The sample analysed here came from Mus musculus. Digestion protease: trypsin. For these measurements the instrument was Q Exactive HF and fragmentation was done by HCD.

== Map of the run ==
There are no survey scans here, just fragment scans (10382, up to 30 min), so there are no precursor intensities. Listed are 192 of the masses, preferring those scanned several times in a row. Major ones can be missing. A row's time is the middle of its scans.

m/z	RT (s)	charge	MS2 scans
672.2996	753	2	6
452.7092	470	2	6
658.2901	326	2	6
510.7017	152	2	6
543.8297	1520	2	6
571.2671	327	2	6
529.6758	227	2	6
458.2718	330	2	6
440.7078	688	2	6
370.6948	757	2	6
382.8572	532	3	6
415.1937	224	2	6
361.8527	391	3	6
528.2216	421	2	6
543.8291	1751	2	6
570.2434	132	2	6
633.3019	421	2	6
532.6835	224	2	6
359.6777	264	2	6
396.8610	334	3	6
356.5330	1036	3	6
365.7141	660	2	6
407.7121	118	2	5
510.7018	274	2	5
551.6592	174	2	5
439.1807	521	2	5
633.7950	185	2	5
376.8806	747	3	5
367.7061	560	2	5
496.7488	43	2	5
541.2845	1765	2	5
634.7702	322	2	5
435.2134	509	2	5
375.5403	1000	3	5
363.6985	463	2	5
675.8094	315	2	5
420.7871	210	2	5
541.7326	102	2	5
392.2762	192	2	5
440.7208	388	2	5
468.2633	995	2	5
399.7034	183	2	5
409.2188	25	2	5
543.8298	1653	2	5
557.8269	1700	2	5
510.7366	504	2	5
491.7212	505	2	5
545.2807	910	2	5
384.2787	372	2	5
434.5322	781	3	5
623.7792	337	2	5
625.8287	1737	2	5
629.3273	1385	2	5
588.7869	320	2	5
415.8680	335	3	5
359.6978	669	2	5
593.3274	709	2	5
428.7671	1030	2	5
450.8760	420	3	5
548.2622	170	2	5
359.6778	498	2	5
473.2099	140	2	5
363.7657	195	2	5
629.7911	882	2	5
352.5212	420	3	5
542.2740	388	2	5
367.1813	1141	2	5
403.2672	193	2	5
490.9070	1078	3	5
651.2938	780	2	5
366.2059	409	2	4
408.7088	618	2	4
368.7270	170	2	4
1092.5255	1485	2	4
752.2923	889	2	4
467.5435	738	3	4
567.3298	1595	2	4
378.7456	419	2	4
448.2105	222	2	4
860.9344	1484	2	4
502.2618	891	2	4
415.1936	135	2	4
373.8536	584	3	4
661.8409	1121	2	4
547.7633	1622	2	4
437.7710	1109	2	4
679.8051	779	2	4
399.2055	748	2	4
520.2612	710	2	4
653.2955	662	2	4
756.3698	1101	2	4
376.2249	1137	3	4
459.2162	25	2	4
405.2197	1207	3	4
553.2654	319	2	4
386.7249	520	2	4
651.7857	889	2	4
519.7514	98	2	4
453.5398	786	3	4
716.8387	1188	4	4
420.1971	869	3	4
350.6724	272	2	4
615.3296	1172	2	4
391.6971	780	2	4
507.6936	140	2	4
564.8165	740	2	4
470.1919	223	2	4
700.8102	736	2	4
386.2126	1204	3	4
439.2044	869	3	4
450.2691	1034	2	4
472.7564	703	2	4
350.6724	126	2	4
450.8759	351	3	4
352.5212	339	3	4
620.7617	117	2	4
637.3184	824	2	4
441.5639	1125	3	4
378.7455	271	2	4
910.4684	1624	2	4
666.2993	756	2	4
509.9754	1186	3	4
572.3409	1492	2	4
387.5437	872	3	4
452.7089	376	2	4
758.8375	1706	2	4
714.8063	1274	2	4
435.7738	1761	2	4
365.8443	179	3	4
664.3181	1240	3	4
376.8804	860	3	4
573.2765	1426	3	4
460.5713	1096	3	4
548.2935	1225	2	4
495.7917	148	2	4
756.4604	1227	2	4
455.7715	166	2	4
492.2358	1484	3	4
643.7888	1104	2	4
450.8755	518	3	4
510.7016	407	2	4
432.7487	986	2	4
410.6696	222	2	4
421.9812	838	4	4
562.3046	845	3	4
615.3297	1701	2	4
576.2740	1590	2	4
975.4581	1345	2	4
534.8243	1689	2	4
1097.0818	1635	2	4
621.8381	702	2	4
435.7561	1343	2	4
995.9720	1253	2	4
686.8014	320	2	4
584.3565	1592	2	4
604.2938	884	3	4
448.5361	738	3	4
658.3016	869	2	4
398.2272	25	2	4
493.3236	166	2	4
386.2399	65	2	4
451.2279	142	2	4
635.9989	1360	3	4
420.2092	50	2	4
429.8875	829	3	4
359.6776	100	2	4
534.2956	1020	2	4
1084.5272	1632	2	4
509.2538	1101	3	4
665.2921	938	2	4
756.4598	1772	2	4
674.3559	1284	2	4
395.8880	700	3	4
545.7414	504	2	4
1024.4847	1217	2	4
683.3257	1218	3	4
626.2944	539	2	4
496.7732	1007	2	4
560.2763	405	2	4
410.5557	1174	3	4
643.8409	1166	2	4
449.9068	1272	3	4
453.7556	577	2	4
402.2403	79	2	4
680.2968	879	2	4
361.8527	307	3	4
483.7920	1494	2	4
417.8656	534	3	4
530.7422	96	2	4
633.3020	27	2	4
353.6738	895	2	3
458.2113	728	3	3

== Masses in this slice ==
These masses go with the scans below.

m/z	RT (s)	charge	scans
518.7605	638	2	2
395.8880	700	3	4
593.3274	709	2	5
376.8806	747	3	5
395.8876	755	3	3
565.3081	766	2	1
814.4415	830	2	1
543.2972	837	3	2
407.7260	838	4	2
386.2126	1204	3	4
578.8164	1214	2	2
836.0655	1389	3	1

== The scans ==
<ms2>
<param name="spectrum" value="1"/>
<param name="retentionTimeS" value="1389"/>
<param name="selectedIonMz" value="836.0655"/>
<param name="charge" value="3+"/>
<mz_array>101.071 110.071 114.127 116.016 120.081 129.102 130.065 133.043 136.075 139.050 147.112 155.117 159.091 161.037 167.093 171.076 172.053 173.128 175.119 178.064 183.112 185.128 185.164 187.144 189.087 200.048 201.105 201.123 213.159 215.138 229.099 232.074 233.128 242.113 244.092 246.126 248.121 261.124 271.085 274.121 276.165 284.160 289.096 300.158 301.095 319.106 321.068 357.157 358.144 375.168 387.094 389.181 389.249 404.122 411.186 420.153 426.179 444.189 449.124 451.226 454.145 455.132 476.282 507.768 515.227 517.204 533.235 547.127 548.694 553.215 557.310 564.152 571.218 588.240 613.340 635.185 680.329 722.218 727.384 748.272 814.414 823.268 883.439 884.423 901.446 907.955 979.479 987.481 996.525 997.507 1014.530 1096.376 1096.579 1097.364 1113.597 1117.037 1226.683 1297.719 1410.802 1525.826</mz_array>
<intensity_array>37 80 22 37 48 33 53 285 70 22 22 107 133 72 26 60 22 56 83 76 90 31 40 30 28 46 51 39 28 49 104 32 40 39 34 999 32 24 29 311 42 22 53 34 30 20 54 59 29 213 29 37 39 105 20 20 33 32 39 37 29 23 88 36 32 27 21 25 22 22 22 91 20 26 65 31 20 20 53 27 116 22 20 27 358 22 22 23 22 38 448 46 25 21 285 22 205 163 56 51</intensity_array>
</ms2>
Sequence: C[Carbamidomethyl]LTSAC[Carbamidomethyl]C[Carbamidomethyl]QDLALVLSSNHSLTR [99%]
Identified fragments: a2 246.13, y9 1014.53, y8 901.45, b2 274.12, a1 133.04, y10 1113.60, b3 375.17, y11 1226.68, y12 1297.72, y7 814.41, internal C[Carbamidomethyl]QD 404.12, internal C[Carbamidomethyl]C[Carbamidomethyl]QD 564.15, internal LS-H2O 183.11, y4 476.28, y1 175.12, H immonium 110.07, y5 613.34, internal TS-H2O 171.08, b3-H2O 357.16, y13 1410.80, internal LS-CO 173.13, internal C[Carbamidomethyl]C[Carbamidomethyl] 321.07, y6 727.38, internal C[Carbamidomethyl]Q 289.10, y14 1525.83, internal LT 215.14, b9 1096.38, y2 276.17, internal LV-CO 185.16, internal C[Carbamidomethyl]C[Carbamidomethyl]Q 449.12, internal LS 201.12, y3 389.25, y9-NH3 997.51, y8^2 451.23, Q immonium 101.07, y9^2 507.77, internal QD 244.09, internal AC[Carbamidomethyl] 232.07, b4-H2O 444.19, b5-H2O 515.23, internal LA 185.13, internal SAC[Carbamidomethyl]-H2O 301.10, internal LT-CO 187.14, internal TS 189.09, internal LV 213.16, y8-NH3 884.42, internal C[Carbamidomethyl]QDL 517.20, y10-NH3 1096.58, y17^2 987.48, y9-H2O 996.53, y20^2 1117.04, b5 533.24, y8-H2O 883.44, internal TSAC[Carbamidomethyl] 420.15, internal SAC[Carbamidomethyl] 319.11

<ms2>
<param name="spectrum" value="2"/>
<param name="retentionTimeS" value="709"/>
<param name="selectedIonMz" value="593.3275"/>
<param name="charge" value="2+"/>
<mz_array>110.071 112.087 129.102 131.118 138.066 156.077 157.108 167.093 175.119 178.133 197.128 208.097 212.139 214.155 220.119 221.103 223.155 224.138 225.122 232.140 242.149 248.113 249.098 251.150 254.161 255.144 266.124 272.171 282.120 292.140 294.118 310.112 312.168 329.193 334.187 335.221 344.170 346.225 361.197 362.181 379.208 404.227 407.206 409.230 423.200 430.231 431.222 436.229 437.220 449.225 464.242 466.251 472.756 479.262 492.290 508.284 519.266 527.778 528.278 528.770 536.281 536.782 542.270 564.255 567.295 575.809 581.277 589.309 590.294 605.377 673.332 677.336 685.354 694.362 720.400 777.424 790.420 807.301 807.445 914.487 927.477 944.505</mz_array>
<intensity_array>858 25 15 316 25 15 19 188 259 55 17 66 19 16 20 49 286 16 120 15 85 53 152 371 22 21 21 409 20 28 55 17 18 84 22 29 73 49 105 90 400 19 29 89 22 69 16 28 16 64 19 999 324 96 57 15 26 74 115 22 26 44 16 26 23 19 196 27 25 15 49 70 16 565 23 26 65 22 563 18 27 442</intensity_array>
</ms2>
Sequence: LQHLLDH[Carbamidomethyl]PR [70%]
Identified fragments: y3 466.25, H immonium 110.07, y5 694.36, y6 807.45, y7 944.51, y2 272.17, b3 379.21, internal HL 251.15, y7^2 472.76, internal HL-CO 223.16, y1 175.12, y4 581.28, b2-NH3 225.12, b3-H2O 361.20, internal HLLD 479.26, b3-NH3 362.18, b2 242.15, y8-H2O^2 527.78, y5-NH3 677.34, y6-NH3 790.42, y3-NH3 449.23, b4 492.29, y8^2 536.78, internal H[Carbamidomethyl]P 292.14, y7-NH3 927.48, internal LLDH[Carbamidomethyl] 536.28, y4-NH3 564.26, R-NH3 immonium 112.09, b6 720.40, y2-H2O 254.16, internal LDH[Carbamidomethyl] 423.20, internal QH 266.12, y2-NH3 255.14, internal DH[Carbamidomethyl]-CO 282.12, y6^2 404.23, y7-NH3^2 464.24, y1-H2O 157.11, b7 914.49, internal DH[Carbamidomethyl] 310.11, a2 214.16, b2-H2O 224.14, b5 605.38

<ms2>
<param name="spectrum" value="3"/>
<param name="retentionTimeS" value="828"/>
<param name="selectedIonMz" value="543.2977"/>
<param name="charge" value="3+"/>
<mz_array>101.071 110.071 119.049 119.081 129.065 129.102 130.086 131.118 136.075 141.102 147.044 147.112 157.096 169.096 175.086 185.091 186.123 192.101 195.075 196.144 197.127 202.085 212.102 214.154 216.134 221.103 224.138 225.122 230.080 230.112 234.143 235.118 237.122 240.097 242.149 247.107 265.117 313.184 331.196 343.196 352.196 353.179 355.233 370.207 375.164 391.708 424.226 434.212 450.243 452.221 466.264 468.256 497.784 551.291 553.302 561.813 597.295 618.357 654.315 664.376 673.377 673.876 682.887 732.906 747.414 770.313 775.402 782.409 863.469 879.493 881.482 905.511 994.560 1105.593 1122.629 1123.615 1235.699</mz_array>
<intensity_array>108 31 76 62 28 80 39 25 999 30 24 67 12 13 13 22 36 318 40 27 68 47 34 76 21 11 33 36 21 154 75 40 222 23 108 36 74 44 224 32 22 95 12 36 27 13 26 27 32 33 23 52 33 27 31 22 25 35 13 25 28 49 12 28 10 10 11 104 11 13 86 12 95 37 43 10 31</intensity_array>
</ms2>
Sequence: YTQLQLVK[Carbamidomethyl]EHPSK [55%] / YTQLQLVKE[Carbamidomethyl]HPSK [20%]
Same sequence; the site is what is uncertain.
Identified fragments (first sequence): Y immonium 136.08, y3 331.20, a2 237.12, internal TQ 230.11, internal QL 242.15, Q immonium 101.07, y6 782.41, y8 994.56, y7 881.48, y1-H2O 129.10, internal QL-CO 214.15, y2 234.14, b2 265.12, y1 147.11, y4 468.26, y11-NH3^2 673.88, y3-H2O 313.18, y9 1122.63, internal HP 235.12, y1-NH3 130.09, y9-NH3 1105.59, internal QLQ 370.21, b2-H2O 247.11, y10^2 618.36, internal TQ-H2O 212.10, internal K[Carbamidomethyl]EH 452.22, y8^2 497.78, y4-H2O 450.24, internal TQL 343.20, y9-NH3^2 553.30, H immonium 110.07, y10 1235.70, y12^2 732.91, y11-H2O^2 673.38, internal VK[Carbamidomethyl]EH 551.29, internal K[Carbamidomethyl]EH-H2O 434.21, b3-H2O 375.16, y5 597.30, internal PS 185.09, y9^2 561.81, y2-H2O 216.13, y6^2 391.71, y3-H2O^2 157.10, internal LQL 355.23, y7-H2O 863.47

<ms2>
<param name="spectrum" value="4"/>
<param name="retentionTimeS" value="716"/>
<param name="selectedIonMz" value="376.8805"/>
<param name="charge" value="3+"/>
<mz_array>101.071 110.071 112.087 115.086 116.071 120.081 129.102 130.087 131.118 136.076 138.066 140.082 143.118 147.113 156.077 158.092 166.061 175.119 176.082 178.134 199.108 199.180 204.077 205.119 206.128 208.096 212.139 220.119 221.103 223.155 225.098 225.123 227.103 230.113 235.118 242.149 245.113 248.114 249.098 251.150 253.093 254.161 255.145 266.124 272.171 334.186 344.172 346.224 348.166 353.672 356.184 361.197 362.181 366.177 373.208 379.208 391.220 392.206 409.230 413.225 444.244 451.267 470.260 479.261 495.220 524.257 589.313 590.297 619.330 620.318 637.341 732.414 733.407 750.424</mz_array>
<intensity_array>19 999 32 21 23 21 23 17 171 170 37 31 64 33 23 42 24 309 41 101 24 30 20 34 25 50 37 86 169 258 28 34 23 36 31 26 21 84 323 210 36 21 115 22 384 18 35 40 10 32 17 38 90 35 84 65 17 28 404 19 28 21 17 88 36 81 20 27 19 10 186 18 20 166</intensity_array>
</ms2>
Sequence: LQHLLDHPR [99%]
Identified fragments: H immonium 110.07, y3 409.23, y2 272.17, y1 175.12, internal HL-CO 223.16, internal HL 251.15, y5 637.34, y6 750.42, y2-NH3 255.15, b3-NH3 362.18, internal HLLD 479.26, y4 524.26, b3 379.21, y1-NH3 158.09, b3-H2O 361.20, internal DH 253.09, internal LDH 366.18, y3^2 205.12, b2-NH3 225.12, R-NH3 immonium 112.09, internal HP 235.12, internal DH-CO 225.10, y3-NH3 392.21, y7^2 444.24, b2 242.15, internal QH 266.12, y2-H2O 254.16, Q immonium 101.07, y5-H2O 619.33, y6-H2O 732.41, y3-H2O 391.22, y5-NH3 620.32

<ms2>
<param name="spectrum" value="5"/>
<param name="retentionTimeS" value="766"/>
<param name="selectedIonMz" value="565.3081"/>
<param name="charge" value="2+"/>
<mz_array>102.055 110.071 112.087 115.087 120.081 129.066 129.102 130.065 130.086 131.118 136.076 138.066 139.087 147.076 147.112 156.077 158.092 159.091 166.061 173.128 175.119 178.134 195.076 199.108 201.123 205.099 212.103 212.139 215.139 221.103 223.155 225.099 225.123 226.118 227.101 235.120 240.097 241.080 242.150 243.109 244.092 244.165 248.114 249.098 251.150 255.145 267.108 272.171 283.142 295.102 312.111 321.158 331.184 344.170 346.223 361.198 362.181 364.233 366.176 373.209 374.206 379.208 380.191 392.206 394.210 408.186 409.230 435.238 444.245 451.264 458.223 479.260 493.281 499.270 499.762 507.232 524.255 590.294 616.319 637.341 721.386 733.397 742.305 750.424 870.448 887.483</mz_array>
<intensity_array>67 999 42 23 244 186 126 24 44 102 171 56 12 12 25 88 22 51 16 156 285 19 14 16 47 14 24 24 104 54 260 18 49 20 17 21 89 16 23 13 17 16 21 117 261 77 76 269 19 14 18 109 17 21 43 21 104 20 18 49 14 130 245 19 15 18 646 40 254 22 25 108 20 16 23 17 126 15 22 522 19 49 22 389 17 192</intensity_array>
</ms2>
Against scan 4, this peptide measures about 0.98 Da heavier. Shared peaks include scan 4's y1, y2, y3, y4, y5, y6 and y7^2. Shifted by that mass: scan 4's b3 to 380.19.
Sequence: LQ[Deamidated]HLLDHPR [98%]
Identified fragments: H immonium 110.07, y3 409.23, y5 637.34, y6 750.42, y1 175.12, y2 272.17, internal HL 251.15, internal HL-CO 223.16, y7^2 444.25, b3 380.19, y7 887.48, y4 524.26, internal HLLD 479.26, b3-H2O 362.18, a2 215.14, y2-NH3 255.15, internal Q[Deamidated]H 267.11, y6-NH3 733.40, b2-H2O 225.12, R-NH3 immonium 112.09, y7-H2O^2 435.24, y8-H2O^2 499.76, y1-NH3 158.09, b6^2 361.20, internal HP 235.12, b4 493.28, internal HLL 364.23, b6 721.39, y3-NH3 392.21, internal LDH 366.18, y4-NH3 507.23

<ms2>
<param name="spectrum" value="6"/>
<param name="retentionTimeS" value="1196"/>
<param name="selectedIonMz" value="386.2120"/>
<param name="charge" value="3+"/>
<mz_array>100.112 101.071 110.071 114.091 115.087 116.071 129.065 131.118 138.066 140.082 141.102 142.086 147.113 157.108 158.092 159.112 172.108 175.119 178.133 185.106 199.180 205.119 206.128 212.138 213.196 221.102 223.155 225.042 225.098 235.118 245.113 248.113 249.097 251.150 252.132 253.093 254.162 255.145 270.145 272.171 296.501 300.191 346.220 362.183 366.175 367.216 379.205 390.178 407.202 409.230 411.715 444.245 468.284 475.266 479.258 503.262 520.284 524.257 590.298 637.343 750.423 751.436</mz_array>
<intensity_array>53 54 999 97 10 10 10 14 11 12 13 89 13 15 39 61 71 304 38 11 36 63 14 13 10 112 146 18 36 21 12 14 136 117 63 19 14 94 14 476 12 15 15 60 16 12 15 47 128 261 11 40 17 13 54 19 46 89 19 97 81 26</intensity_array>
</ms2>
Compared with scan 4, the neutral mass is about 27.99 Da heavier. Shared peaks include scan 4's y1, y2, y3, y3^2, y4, y5, y6 and y7^2. Moved by the same mass: that scan's b2 to 270.15, b3 to 407.20.
Sequence: [Formyl]-LQHLLDHPR [90%]
Identified fragments: H immonium 110.07, y2 272.17, y1 175.12, y3 409.23, internal HL-CO 223.16, b3 407.20, internal HL 251.15, y5 637.34, a1 114.09, y2-NH3 255.15, y4 524.26, b1 142.09, y6 750.42, y3^2 205.12, b2-H2O 252.13, Q immonium 101.07, internal HLLD 479.26, b3-NH3 390.18, b4 520.28, y7^2 444.25, y1-NH3 158.09, internal DH-CO 225.10, internal HP 235.12, b4-NH3 503.26, internal DH 253.09, internal LDH 366.18, y1-H2O 157.11, a3 379.21, y2-H2O 254.16, b2 270.15, y7^3 296.50

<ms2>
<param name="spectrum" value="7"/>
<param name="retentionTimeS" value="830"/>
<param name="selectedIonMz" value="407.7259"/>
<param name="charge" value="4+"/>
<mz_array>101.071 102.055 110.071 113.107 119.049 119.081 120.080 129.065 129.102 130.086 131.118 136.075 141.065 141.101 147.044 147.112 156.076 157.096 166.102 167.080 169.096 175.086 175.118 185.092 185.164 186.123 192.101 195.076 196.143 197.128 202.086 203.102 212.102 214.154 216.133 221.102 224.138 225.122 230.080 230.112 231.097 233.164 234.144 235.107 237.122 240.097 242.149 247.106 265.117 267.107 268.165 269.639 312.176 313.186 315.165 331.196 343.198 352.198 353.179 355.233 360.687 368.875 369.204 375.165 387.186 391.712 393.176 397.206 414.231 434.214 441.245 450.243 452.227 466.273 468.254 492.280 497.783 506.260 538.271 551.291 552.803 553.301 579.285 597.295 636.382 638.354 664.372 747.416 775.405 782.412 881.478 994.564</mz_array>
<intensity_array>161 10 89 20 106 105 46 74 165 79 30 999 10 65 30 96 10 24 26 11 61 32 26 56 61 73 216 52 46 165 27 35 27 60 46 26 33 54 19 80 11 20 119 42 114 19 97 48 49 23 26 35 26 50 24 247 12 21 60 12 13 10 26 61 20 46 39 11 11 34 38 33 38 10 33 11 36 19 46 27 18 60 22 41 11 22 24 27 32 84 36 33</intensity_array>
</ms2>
Sequence: YTQLQLVK[Carbamidomethyl]EHPSK [75%]
Identified fragments: Y immonium 136.08, y3 331.20, y1-H2O 129.10, Q immonium 101.07, y2 234.14, a2 237.12, internal QL 242.15, y1 147.11, H immonium 110.07, y6 782.41, internal TQ 230.11, y1-NH3 130.09, b3-H2O 375.17, y9-NH3^2 553.30, internal QL-CO 214.15, internal PS 185.09, y3-H2O 313.19, b2 265.12, b2-H2O 247.11, y6^2 391.71, y2-H2O 216.13, y5 597.30, b3 393.18, y7^2 441.25, y8^2 497.78, y7 881.48, y4 468.25, y8 994.56, y4-H2O 450.24, internal TQ-H2O 212.10, internal VK[Carbamidomethyl]EH 551.29, y3^2 166.10, y3-H2O^2 157.10, internal K[Carbamidomethyl]E 315.17, internal EH 267.11, y5-H2O 579.29, b4 506.26, y9-H2O^2 552.80, internal TQL 343.20, internal LQL 355.23, internal VK[Carbamidomethyl]E 414.23, internal PS-H2O 167.08, E immonium 102.06

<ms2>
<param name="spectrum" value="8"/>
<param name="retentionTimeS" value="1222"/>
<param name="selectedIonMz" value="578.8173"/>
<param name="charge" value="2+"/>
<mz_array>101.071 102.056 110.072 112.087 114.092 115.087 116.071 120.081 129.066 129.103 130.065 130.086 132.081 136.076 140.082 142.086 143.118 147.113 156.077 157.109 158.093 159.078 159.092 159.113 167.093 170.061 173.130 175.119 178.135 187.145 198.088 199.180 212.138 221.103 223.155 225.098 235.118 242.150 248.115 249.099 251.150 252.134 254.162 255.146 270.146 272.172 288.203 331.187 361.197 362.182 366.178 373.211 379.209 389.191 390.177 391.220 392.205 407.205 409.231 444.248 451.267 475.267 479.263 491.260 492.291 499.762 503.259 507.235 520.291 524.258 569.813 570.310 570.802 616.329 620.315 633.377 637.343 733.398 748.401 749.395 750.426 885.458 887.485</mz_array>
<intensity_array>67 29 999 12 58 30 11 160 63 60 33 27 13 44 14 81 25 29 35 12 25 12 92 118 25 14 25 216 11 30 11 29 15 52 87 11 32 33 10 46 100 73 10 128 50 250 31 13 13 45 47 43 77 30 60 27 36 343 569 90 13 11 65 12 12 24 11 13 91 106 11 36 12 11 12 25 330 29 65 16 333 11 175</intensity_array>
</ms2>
The same neutral mass as scan 6, at another charge and at about the same time. The peaks in common include scan 6's b4, y1, y2, y3, y4, y5, y6 and y7^2.
Sequence: [Formyl]-LQHLLDHPR [85%]
Identified fragments: H immonium 110.07, y3 409.23, b3 407.21, y6 750.43, y5 637.34, y2 272.17, y1 175.12, y7 887.49, y2-NH3 255.15, y4 524.26, internal HL 251.15, b4 520.29, y7^2 444.25, internal HL-CO 223.16, b1 142.09, a3 379.21, b2-H2O 252.13, Q immonium 101.07, b6 748.40, internal HLLD 479.26, b3-NH3 390.18, a1 114.09, b2 270.15, internal LDH 366.18, y3-NH3 392.21, a2 242.15, internal HP 235.12, b3-H2O 389.19, y6-NH3 733.40, y3-H2O 391.22, b5 633.38, y1-NH3 158.09, y8-NH3^2 499.76, y4-NH3 507.24, a4 492.29, y5-NH3 620.32, y1-H2O 157.11, R-NH3 immonium 112.09, b7 885.46, precursor-H2O^2 569.81, b4-NH3 503.26, y2-H2O 254.16

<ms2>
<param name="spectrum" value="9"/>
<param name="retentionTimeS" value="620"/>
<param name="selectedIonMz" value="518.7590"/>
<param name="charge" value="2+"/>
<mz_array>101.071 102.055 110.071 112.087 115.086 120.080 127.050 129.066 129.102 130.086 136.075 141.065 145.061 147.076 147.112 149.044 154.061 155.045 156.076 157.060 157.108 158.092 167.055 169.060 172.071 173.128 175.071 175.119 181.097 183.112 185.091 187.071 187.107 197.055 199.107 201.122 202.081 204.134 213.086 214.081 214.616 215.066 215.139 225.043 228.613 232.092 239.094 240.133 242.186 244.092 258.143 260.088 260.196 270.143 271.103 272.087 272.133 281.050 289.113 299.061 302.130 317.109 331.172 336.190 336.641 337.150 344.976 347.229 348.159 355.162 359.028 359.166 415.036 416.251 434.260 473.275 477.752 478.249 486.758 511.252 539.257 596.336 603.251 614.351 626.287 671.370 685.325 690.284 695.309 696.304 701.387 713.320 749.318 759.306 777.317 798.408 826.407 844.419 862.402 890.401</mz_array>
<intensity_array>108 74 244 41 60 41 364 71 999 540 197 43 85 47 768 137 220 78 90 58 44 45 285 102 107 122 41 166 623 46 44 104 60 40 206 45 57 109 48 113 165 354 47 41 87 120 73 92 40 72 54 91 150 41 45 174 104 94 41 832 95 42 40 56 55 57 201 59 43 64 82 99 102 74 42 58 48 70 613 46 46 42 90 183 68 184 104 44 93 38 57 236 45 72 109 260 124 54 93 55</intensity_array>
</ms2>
Sequence: RDSPM[Oxidation]SSLK [99%]
Identified fragments: y1-H2O 129.10, y1 147.11, precursor-CH4SO^2 486.76, y1-NH3 130.09, b7-CH4SO 713.32, y6-CH4SO 614.35, y2 260.20, b8-CH4SO 826.41, b7 777.32, b2 272.13, b3 359.17, b5^2 302.13, y8-H2O 862.40, b5 603.25, b4^2 228.61, y4-H2O 416.25, b7-H2O 759.31, b6-CH4SO 626.29, y3 347.23, b6-H2O^2 336.64, b8 890.40, b5-CH4SO 539.26, a7 749.32, b6 690.28, y4 434.26, R-NH3 immonium 112.09, a3 331.17, y2-H2O 242.19

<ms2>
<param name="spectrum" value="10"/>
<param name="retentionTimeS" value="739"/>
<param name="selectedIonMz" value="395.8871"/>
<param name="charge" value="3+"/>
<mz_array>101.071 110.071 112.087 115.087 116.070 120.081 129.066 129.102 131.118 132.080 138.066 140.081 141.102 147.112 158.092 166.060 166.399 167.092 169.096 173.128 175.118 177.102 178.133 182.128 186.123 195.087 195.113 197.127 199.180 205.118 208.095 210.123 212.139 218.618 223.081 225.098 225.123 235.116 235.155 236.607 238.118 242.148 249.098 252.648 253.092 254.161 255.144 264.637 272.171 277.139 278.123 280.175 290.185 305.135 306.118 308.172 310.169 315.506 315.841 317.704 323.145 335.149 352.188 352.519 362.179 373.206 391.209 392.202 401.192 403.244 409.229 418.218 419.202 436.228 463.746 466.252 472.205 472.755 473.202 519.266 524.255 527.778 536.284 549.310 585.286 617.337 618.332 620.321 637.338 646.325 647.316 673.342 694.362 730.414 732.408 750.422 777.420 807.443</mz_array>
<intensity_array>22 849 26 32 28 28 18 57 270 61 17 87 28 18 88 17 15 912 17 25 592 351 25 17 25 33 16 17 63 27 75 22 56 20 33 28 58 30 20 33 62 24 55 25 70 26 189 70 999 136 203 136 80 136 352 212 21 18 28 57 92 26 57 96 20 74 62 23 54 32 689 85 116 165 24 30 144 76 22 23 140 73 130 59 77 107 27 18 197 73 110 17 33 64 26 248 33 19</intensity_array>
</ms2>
Against scan 4, the neutral mass is about 57.02 Da heavier. Recurring here: scan 4's b2, y1, y2, y3, y3^2, y4, y5 and y6. Shifted by that mass, divided by the ion's charge: scan 4's b3 to 436.23, y7^2 to 472.76.
Sequence: LQH[Carbamidomethyl]LLDHPR [90%]
Identified fragments: y2 272.17, H immonium 110.07, y3 409.23, y1 175.12, y6 750.42, internal H[Carbamidomethyl]L 308.17, y5 637.34, y2-NH3 255.14, b3 436.23, y4 524.26, internal H[Carbamidomethyl]L-CO 280.18, internal H[Carbamidomethyl]LLD 536.28, b3-NH3 419.20, internal QH[Carbamidomethyl] 323.15, y1-NH3 158.09, b3-H2O 418.22, y7^2 472.76, y8-H2O^2 527.78, internal DH 253.09, b4 549.31, b2-NH3 225.12, b6 777.42, internal HP 235.12, internal DH-CO 225.10, y3^2 205.12, R-NH3 immonium 112.09, y2-H2O 254.16, y6-H2O 732.41, b2 242.15, y7-H2O^2 463.75, y3-NH3 392.20, Q immonium 101.07, y5-H2O^2 310.17, b3^2 218.62, y7^3 315.51

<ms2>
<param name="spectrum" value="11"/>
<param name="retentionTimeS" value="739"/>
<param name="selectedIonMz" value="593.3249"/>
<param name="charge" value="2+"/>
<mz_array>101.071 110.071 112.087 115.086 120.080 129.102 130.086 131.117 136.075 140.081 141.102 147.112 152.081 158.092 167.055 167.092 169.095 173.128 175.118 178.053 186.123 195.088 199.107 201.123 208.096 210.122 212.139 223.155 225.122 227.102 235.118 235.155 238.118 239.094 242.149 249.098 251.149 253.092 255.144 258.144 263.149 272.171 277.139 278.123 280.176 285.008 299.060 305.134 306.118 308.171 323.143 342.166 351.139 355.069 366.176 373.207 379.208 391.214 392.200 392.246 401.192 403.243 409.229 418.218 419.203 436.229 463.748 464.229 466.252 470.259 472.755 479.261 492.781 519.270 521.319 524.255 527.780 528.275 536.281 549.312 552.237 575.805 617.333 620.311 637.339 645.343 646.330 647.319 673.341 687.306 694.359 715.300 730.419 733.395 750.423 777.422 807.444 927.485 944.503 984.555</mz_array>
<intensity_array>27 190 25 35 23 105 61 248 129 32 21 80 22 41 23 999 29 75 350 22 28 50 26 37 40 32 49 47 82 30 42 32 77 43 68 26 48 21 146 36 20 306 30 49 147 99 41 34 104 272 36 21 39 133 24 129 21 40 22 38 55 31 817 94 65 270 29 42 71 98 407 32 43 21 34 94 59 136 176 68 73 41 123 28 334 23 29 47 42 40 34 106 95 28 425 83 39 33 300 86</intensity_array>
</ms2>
The same neutral mass as scan 10, at another charge and at about the same time. The peaks in common include scan 10's b6, y1, y2, y3, y4, y5, y6 and y7^2.
Sequence: LQH[Carbamidomethyl]LLDHPR [75%]
Identified fragments: y3 409.23, y6 750.42, y7^2 472.76, y1 175.12, y5 637.34, y2 272.17, y7 944.50, internal H[Carbamidomethyl]L 308.17, b3 436.23, H immonium 110.07, internal H[Carbamidomethyl]LLD 536.28, internal H[Carbamidomethyl]L-CO 280.18, y2-NH3 255.14, y8-NH3^2 528.28, y4 524.26, b3-H2O 418.22, b6 777.42, b2-NH3 225.12, b2 242.15, b4 549.31, b3-NH3 419.20, y8-H2O^2 527.78, internal HP 235.12, y1-NH3 158.09, internal QH[Carbamidomethyl] 323.14, a4 521.32, internal LLDH 479.26, y7-H2O^2 463.75, y6-NH3 733.40, y5-NH3 620.31, Q immonium 101.07, R-NH3 immonium 112.09, internal LDH 366.18, y3-NH3 392.20, internal DH 253.09

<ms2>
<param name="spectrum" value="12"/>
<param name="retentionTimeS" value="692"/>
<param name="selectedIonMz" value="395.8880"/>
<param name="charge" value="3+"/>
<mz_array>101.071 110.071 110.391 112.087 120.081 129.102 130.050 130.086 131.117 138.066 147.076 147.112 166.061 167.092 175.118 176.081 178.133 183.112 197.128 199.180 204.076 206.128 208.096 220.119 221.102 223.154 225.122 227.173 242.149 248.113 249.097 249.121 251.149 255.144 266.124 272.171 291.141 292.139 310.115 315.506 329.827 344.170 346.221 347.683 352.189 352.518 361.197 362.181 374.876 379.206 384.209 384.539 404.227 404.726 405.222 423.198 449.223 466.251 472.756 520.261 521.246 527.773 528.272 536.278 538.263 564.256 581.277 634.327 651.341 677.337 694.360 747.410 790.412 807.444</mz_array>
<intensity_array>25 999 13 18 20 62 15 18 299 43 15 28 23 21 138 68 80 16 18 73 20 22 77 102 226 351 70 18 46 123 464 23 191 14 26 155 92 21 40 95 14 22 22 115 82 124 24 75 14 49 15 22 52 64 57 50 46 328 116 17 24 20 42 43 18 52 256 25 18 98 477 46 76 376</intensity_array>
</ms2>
Same precursor as scan 10. A modification may sit on another residue here, which would move the fragments between the two sites. Recurring here: that scan's b2, y1, y2, y7^2 and y7^3.
Sequence: LQHLLDH[Carbamidomethyl]PR [75%]
Identified fragments: H immonium 110.07, y5 694.36, y6 807.44, internal HL-CO 223.15, y3 466.25, y4 581.28, internal HL 251.15, y2 272.17, y1 175.12, y7^2 472.76, y5^2 347.68, y5-NH3 677.34, y7^3 315.51, y4^2 291.14, b6-NH3^2 352.19, y6-NH3 790.41, b3-NH3 362.18, internal LL-CO 199.18, b2-NH3 225.12, y4-NH3 564.26, y6^2 404.23, internal LDH[Carbamidomethyl] 423.20, b3 379.21, b2 242.15, y3-NH3 449.22, internal LLDH[Carbamidomethyl] 536.28, y8-NH3^2 528.27, internal DH[Carbamidomethyl] 310.12, internal QH 266.12, Q immonium 101.07, b3-H2O 361.20, internal H[Carbamidomethyl]P 292.14, y8-H2O^2 527.77, internal LL 227.17, R-NH3 immonium 112.09, y2-NH3 255.14

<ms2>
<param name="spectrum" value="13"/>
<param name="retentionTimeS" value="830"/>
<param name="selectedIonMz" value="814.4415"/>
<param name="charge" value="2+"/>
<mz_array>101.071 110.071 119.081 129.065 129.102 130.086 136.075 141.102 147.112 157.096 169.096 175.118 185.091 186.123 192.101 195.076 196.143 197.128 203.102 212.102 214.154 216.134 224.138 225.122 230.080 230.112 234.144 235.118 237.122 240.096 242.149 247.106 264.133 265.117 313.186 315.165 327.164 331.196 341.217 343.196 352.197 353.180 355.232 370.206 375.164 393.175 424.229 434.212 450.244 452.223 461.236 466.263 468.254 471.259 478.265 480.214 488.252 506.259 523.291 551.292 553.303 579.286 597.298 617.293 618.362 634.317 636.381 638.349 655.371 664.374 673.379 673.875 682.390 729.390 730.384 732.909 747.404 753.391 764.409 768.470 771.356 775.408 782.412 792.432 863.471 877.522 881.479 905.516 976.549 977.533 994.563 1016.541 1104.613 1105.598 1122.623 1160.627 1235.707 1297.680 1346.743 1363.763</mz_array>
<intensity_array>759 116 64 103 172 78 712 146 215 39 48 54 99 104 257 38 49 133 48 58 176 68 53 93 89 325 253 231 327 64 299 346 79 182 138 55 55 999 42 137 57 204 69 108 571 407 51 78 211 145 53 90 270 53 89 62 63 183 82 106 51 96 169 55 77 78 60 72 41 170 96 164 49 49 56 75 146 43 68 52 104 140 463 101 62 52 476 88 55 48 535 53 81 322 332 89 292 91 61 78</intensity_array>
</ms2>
Sequence: YTQLQLVK[Carbamidomethyl]EHPSK [75%]
Identified fragments: y3 331.20, Q immonium 101.07, Y immonium 136.08, b3-H2O 375.16, y8 994.56, y7 881.48, y6 782.41, b3 393.18, b2-H2O 247.11, y9 1122.62, a2 237.12, internal TQ 230.11, y9-NH3 1105.60, internal QL 242.15, y10 1235.71, y4 468.25, y2 234.14, internal HP 235.12, y1 147.11, y4-H2O 450.24, b4 506.26, b2 265.12, internal QL-CO 214.15, y1-H2O 129.10, y5 597.30, y11-NH3^2 673.88, b6 747.40, internal K[Carbamidomethyl]EH 452.22, y3-H2O 313.19, internal TQL 343.20, H immonium 110.07, internal QLQ 370.21, internal VK[Carbamidomethyl]EH 551.29, internal PS 185.09, y5-H2O 579.29, y11-H2O^2 673.38, b10 1297.68, a4 478.27, b9 1160.63, y9-H2O 1104.61, y1-NH3 130.09, b5 634.32, internal K[Carbamidomethyl]EH-H2O 434.21, y11 1363.76, y10^2 618.36, y12^2 732.91, internal LQL 355.23, y2-H2O 216.13, y6-H2O 764.41, b4-H2O 488.25, y7-H2O 863.47, y11-NH3 1346.74, internal TQ-H2O 212.10, y8-H2O 976.55, b5-NH3 617.29, internal K[Carbamidomethyl]E 315.17, y9-NH3^2 553.30, b6-H2O 729.39, y11^2 682.39, y8-NH3 977.53, internal QLV 341.22, internal PS-CO 157.10

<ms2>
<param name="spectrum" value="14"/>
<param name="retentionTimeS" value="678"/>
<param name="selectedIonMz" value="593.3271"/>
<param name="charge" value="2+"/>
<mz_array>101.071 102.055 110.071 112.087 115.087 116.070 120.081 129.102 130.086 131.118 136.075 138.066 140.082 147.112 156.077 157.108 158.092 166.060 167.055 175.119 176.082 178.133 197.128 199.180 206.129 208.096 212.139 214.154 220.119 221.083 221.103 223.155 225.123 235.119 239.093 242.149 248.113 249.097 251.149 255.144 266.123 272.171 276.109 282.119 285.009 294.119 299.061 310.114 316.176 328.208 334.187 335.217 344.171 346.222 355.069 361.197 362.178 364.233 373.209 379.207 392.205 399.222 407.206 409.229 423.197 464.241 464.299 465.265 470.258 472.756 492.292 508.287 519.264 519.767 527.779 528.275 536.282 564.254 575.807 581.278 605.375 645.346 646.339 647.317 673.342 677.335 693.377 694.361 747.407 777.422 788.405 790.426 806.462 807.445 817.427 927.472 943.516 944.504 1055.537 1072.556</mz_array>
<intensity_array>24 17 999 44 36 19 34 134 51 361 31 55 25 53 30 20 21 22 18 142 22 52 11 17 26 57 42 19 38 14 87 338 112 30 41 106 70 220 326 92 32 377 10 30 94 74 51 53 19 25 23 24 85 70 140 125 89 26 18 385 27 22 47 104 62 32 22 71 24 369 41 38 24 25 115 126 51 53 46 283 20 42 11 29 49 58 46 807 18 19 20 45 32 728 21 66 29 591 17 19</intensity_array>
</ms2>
Same neutral mass as scan 10, in a different charge state. A modification may sit on another residue here, which would move the fragments between the two sites. Recurring here: that scan's b2, b6, y1, y2, y3 and y7^2.
Sequence: LQHLLD[Carbamidomethyl]HPR [90%]
Identified fragments: H immonium 110.07, y5 694.36, y6 807.45, y7 944.50, b3 379.21, y2 272.17, y7^2 472.76, internal HL-CO 223.16, internal HL 251.15, y4 581.28, y1 175.12, y8-NH3^2 528.28, b3-H2O 361.20, y8-H2O^2 527.78, b2-NH3 225.12, b2 242.15, y3 409.23, y2-NH3 255.14, b3-NH3 362.18, y7-NH3 927.47, internal LD[Carbamidomethyl]H 423.20, y5-NH3 677.34, internal D[Carbamidomethyl]H 310.11, y4-NH3 564.25, internal HLLD[Carbamidomethyl] 536.28, R-NH3 immonium 112.09, b4 492.29, internal QH 266.12, y7-NH3^2 464.24, internal D[Carbamidomethyl]H-CO 282.12, internal HP 235.12, y3-NH3 392.21, internal HLL 364.23, Q immonium 101.07, a4 464.30, internal LLD[Carbamidomethyl] 399.22, y1-NH3 158.09, b5 605.38, y1-H2O 157.11, a2 214.15, y8 1072.56, b6 777.42, y8-NH3 1055.54

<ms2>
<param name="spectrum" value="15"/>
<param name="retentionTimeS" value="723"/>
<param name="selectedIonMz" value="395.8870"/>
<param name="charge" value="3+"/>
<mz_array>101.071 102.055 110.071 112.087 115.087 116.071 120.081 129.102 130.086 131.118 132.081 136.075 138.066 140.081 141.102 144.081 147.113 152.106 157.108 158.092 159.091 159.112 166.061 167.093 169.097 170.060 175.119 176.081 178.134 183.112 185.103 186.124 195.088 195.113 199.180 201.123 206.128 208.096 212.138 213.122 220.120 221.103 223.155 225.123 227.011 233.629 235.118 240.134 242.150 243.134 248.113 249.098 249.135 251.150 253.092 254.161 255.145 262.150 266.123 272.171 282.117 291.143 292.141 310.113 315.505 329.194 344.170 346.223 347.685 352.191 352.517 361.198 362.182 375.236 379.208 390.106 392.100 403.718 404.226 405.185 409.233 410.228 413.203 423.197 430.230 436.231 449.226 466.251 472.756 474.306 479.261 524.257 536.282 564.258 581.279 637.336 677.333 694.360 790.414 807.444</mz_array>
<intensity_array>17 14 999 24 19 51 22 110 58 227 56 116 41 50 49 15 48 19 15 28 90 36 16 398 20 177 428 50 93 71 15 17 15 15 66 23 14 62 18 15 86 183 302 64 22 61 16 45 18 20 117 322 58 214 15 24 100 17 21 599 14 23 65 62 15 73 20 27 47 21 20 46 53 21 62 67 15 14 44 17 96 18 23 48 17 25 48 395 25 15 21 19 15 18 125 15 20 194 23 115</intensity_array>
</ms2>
Same precursor as scan 10 and at about the same time. A modification may sit on another residue here, which would move the fragments between the two sites. Recurring here: that scan's b2, y1, y2, y7^2 and y7^3.
Sequence: LQHLLDH[Carbamidomethyl]PR [75%]
Identified fragments: H immonium 110.07, y2 272.17, y1 175.12, y3 466.25, internal HL-CO 223.16, internal HL 251.15, y5 694.36, y4 581.28, y6 807.44, y2-NH3 255.15, internal H[Carbamidomethyl]P 292.14, b2-NH3 225.12, internal DH[Carbamidomethyl] 310.11, b3 379.21, y3^2 233.63, b3-NH3 362.18, internal LDH[Carbamidomethyl] 423.20, y3-NH3 449.23, y5^2 347.69, b3-H2O 361.20, y6^2 404.23, y1-NH3 158.09, y7^2 472.76, y2-H2O 254.16, R-NH3 immonium 112.09, y6-NH3 790.41, y4^2 291.14, internal HLLD 479.26, b6-NH3^2 352.19, internal QH 266.12, y5-NH3 677.33, b2 242.15, Q immonium 101.07, y1-H2O 157.11, internal LLDH[Carbamidomethyl] 536.28, y7^3 315.51, internal DH[Carbamidomethyl]-CO 282.12

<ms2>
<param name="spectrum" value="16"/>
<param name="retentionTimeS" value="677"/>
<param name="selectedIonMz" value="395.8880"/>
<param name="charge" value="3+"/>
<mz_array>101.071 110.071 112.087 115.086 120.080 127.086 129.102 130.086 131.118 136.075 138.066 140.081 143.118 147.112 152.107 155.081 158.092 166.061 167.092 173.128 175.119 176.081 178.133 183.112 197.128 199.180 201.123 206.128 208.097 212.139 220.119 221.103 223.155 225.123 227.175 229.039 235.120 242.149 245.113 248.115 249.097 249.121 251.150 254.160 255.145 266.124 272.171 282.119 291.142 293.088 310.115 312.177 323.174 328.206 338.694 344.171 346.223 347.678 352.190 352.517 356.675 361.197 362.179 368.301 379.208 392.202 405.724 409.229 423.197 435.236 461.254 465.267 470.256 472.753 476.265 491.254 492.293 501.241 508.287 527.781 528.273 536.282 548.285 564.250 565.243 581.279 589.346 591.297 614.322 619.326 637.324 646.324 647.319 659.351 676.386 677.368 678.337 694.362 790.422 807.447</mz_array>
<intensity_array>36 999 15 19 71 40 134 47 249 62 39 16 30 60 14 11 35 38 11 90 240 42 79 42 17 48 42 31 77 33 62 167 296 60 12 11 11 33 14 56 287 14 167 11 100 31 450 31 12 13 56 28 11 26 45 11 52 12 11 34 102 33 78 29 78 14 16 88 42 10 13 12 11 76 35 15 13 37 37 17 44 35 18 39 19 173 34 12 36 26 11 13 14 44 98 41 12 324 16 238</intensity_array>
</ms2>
Same neutral mass as scan 14, in a different charge state and at about the same time. Recurring here: scan 14's b4, y1, y2, y3, y4, y5, y6 and y7^2.
Sequence: LQHLLD[Carbamidomethyl]HPR [90%]
Identified fragments: H immonium 110.07, y2 272.17, y5 694.36, internal HL-CO 223.16, y1 175.12, y6 807.45, y4 581.28, internal HL 251.15, y2-NH3 255.15, y3 409.23, b3-NH3 362.18, b3 379.21, y7^2 472.75, b2-NH3 225.12, internal D[Carbamidomethyl]H 310.12, internal LL-CO 199.18, y8-NH3^2 528.27, internal LD[Carbamidomethyl]H 423.20, y4-NH3 564.25, Q immonium 101.07, y1-NH3 158.09, internal HLLD[Carbamidomethyl] 536.28, b3-H2O 361.20, b2 242.15, internal D[Carbamidomethyl]H-CO 282.12, internal QH 266.12, y8-H2O^2 527.78, y6-NH3 790.42, R-NH3 immonium 112.09, y3-NH3 392.20, b4 492.29, internal LL 227.18, y4^2 291.14, y2-H2O 254.16, internal HP 235.12

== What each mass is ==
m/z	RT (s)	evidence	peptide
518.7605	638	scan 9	RDSPM[Oxidation]SSLK
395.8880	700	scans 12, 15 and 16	LQHLLD[Carbamidomethyl]HPR
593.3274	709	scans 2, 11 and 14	LQHLLD[Carbamidomethyl]HPR
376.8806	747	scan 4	LQHLLDHPR
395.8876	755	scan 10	LQH[Carbamidomethyl]LLDHPR
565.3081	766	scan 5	LQ[Deamidated]HLLDHPR
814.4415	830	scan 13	YTQLQLVK[Carbamidomethyl]EHPSK (uncertain)
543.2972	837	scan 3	YTQLQLVK[Carbamidomethyl]EHPSK (uncertain)
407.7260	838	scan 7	YTQLQLVK[Carbamidomethyl]EHPSK (uncertain)
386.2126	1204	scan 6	[Formyl]-LQHLLDHPR
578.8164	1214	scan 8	[Formyl]-LQHLLDHPR
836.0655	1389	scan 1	C[Carbamidomethyl]LTSAC[Carbamidomethyl]C[Carbamidomethyl]QDLALVLSSNHSLTR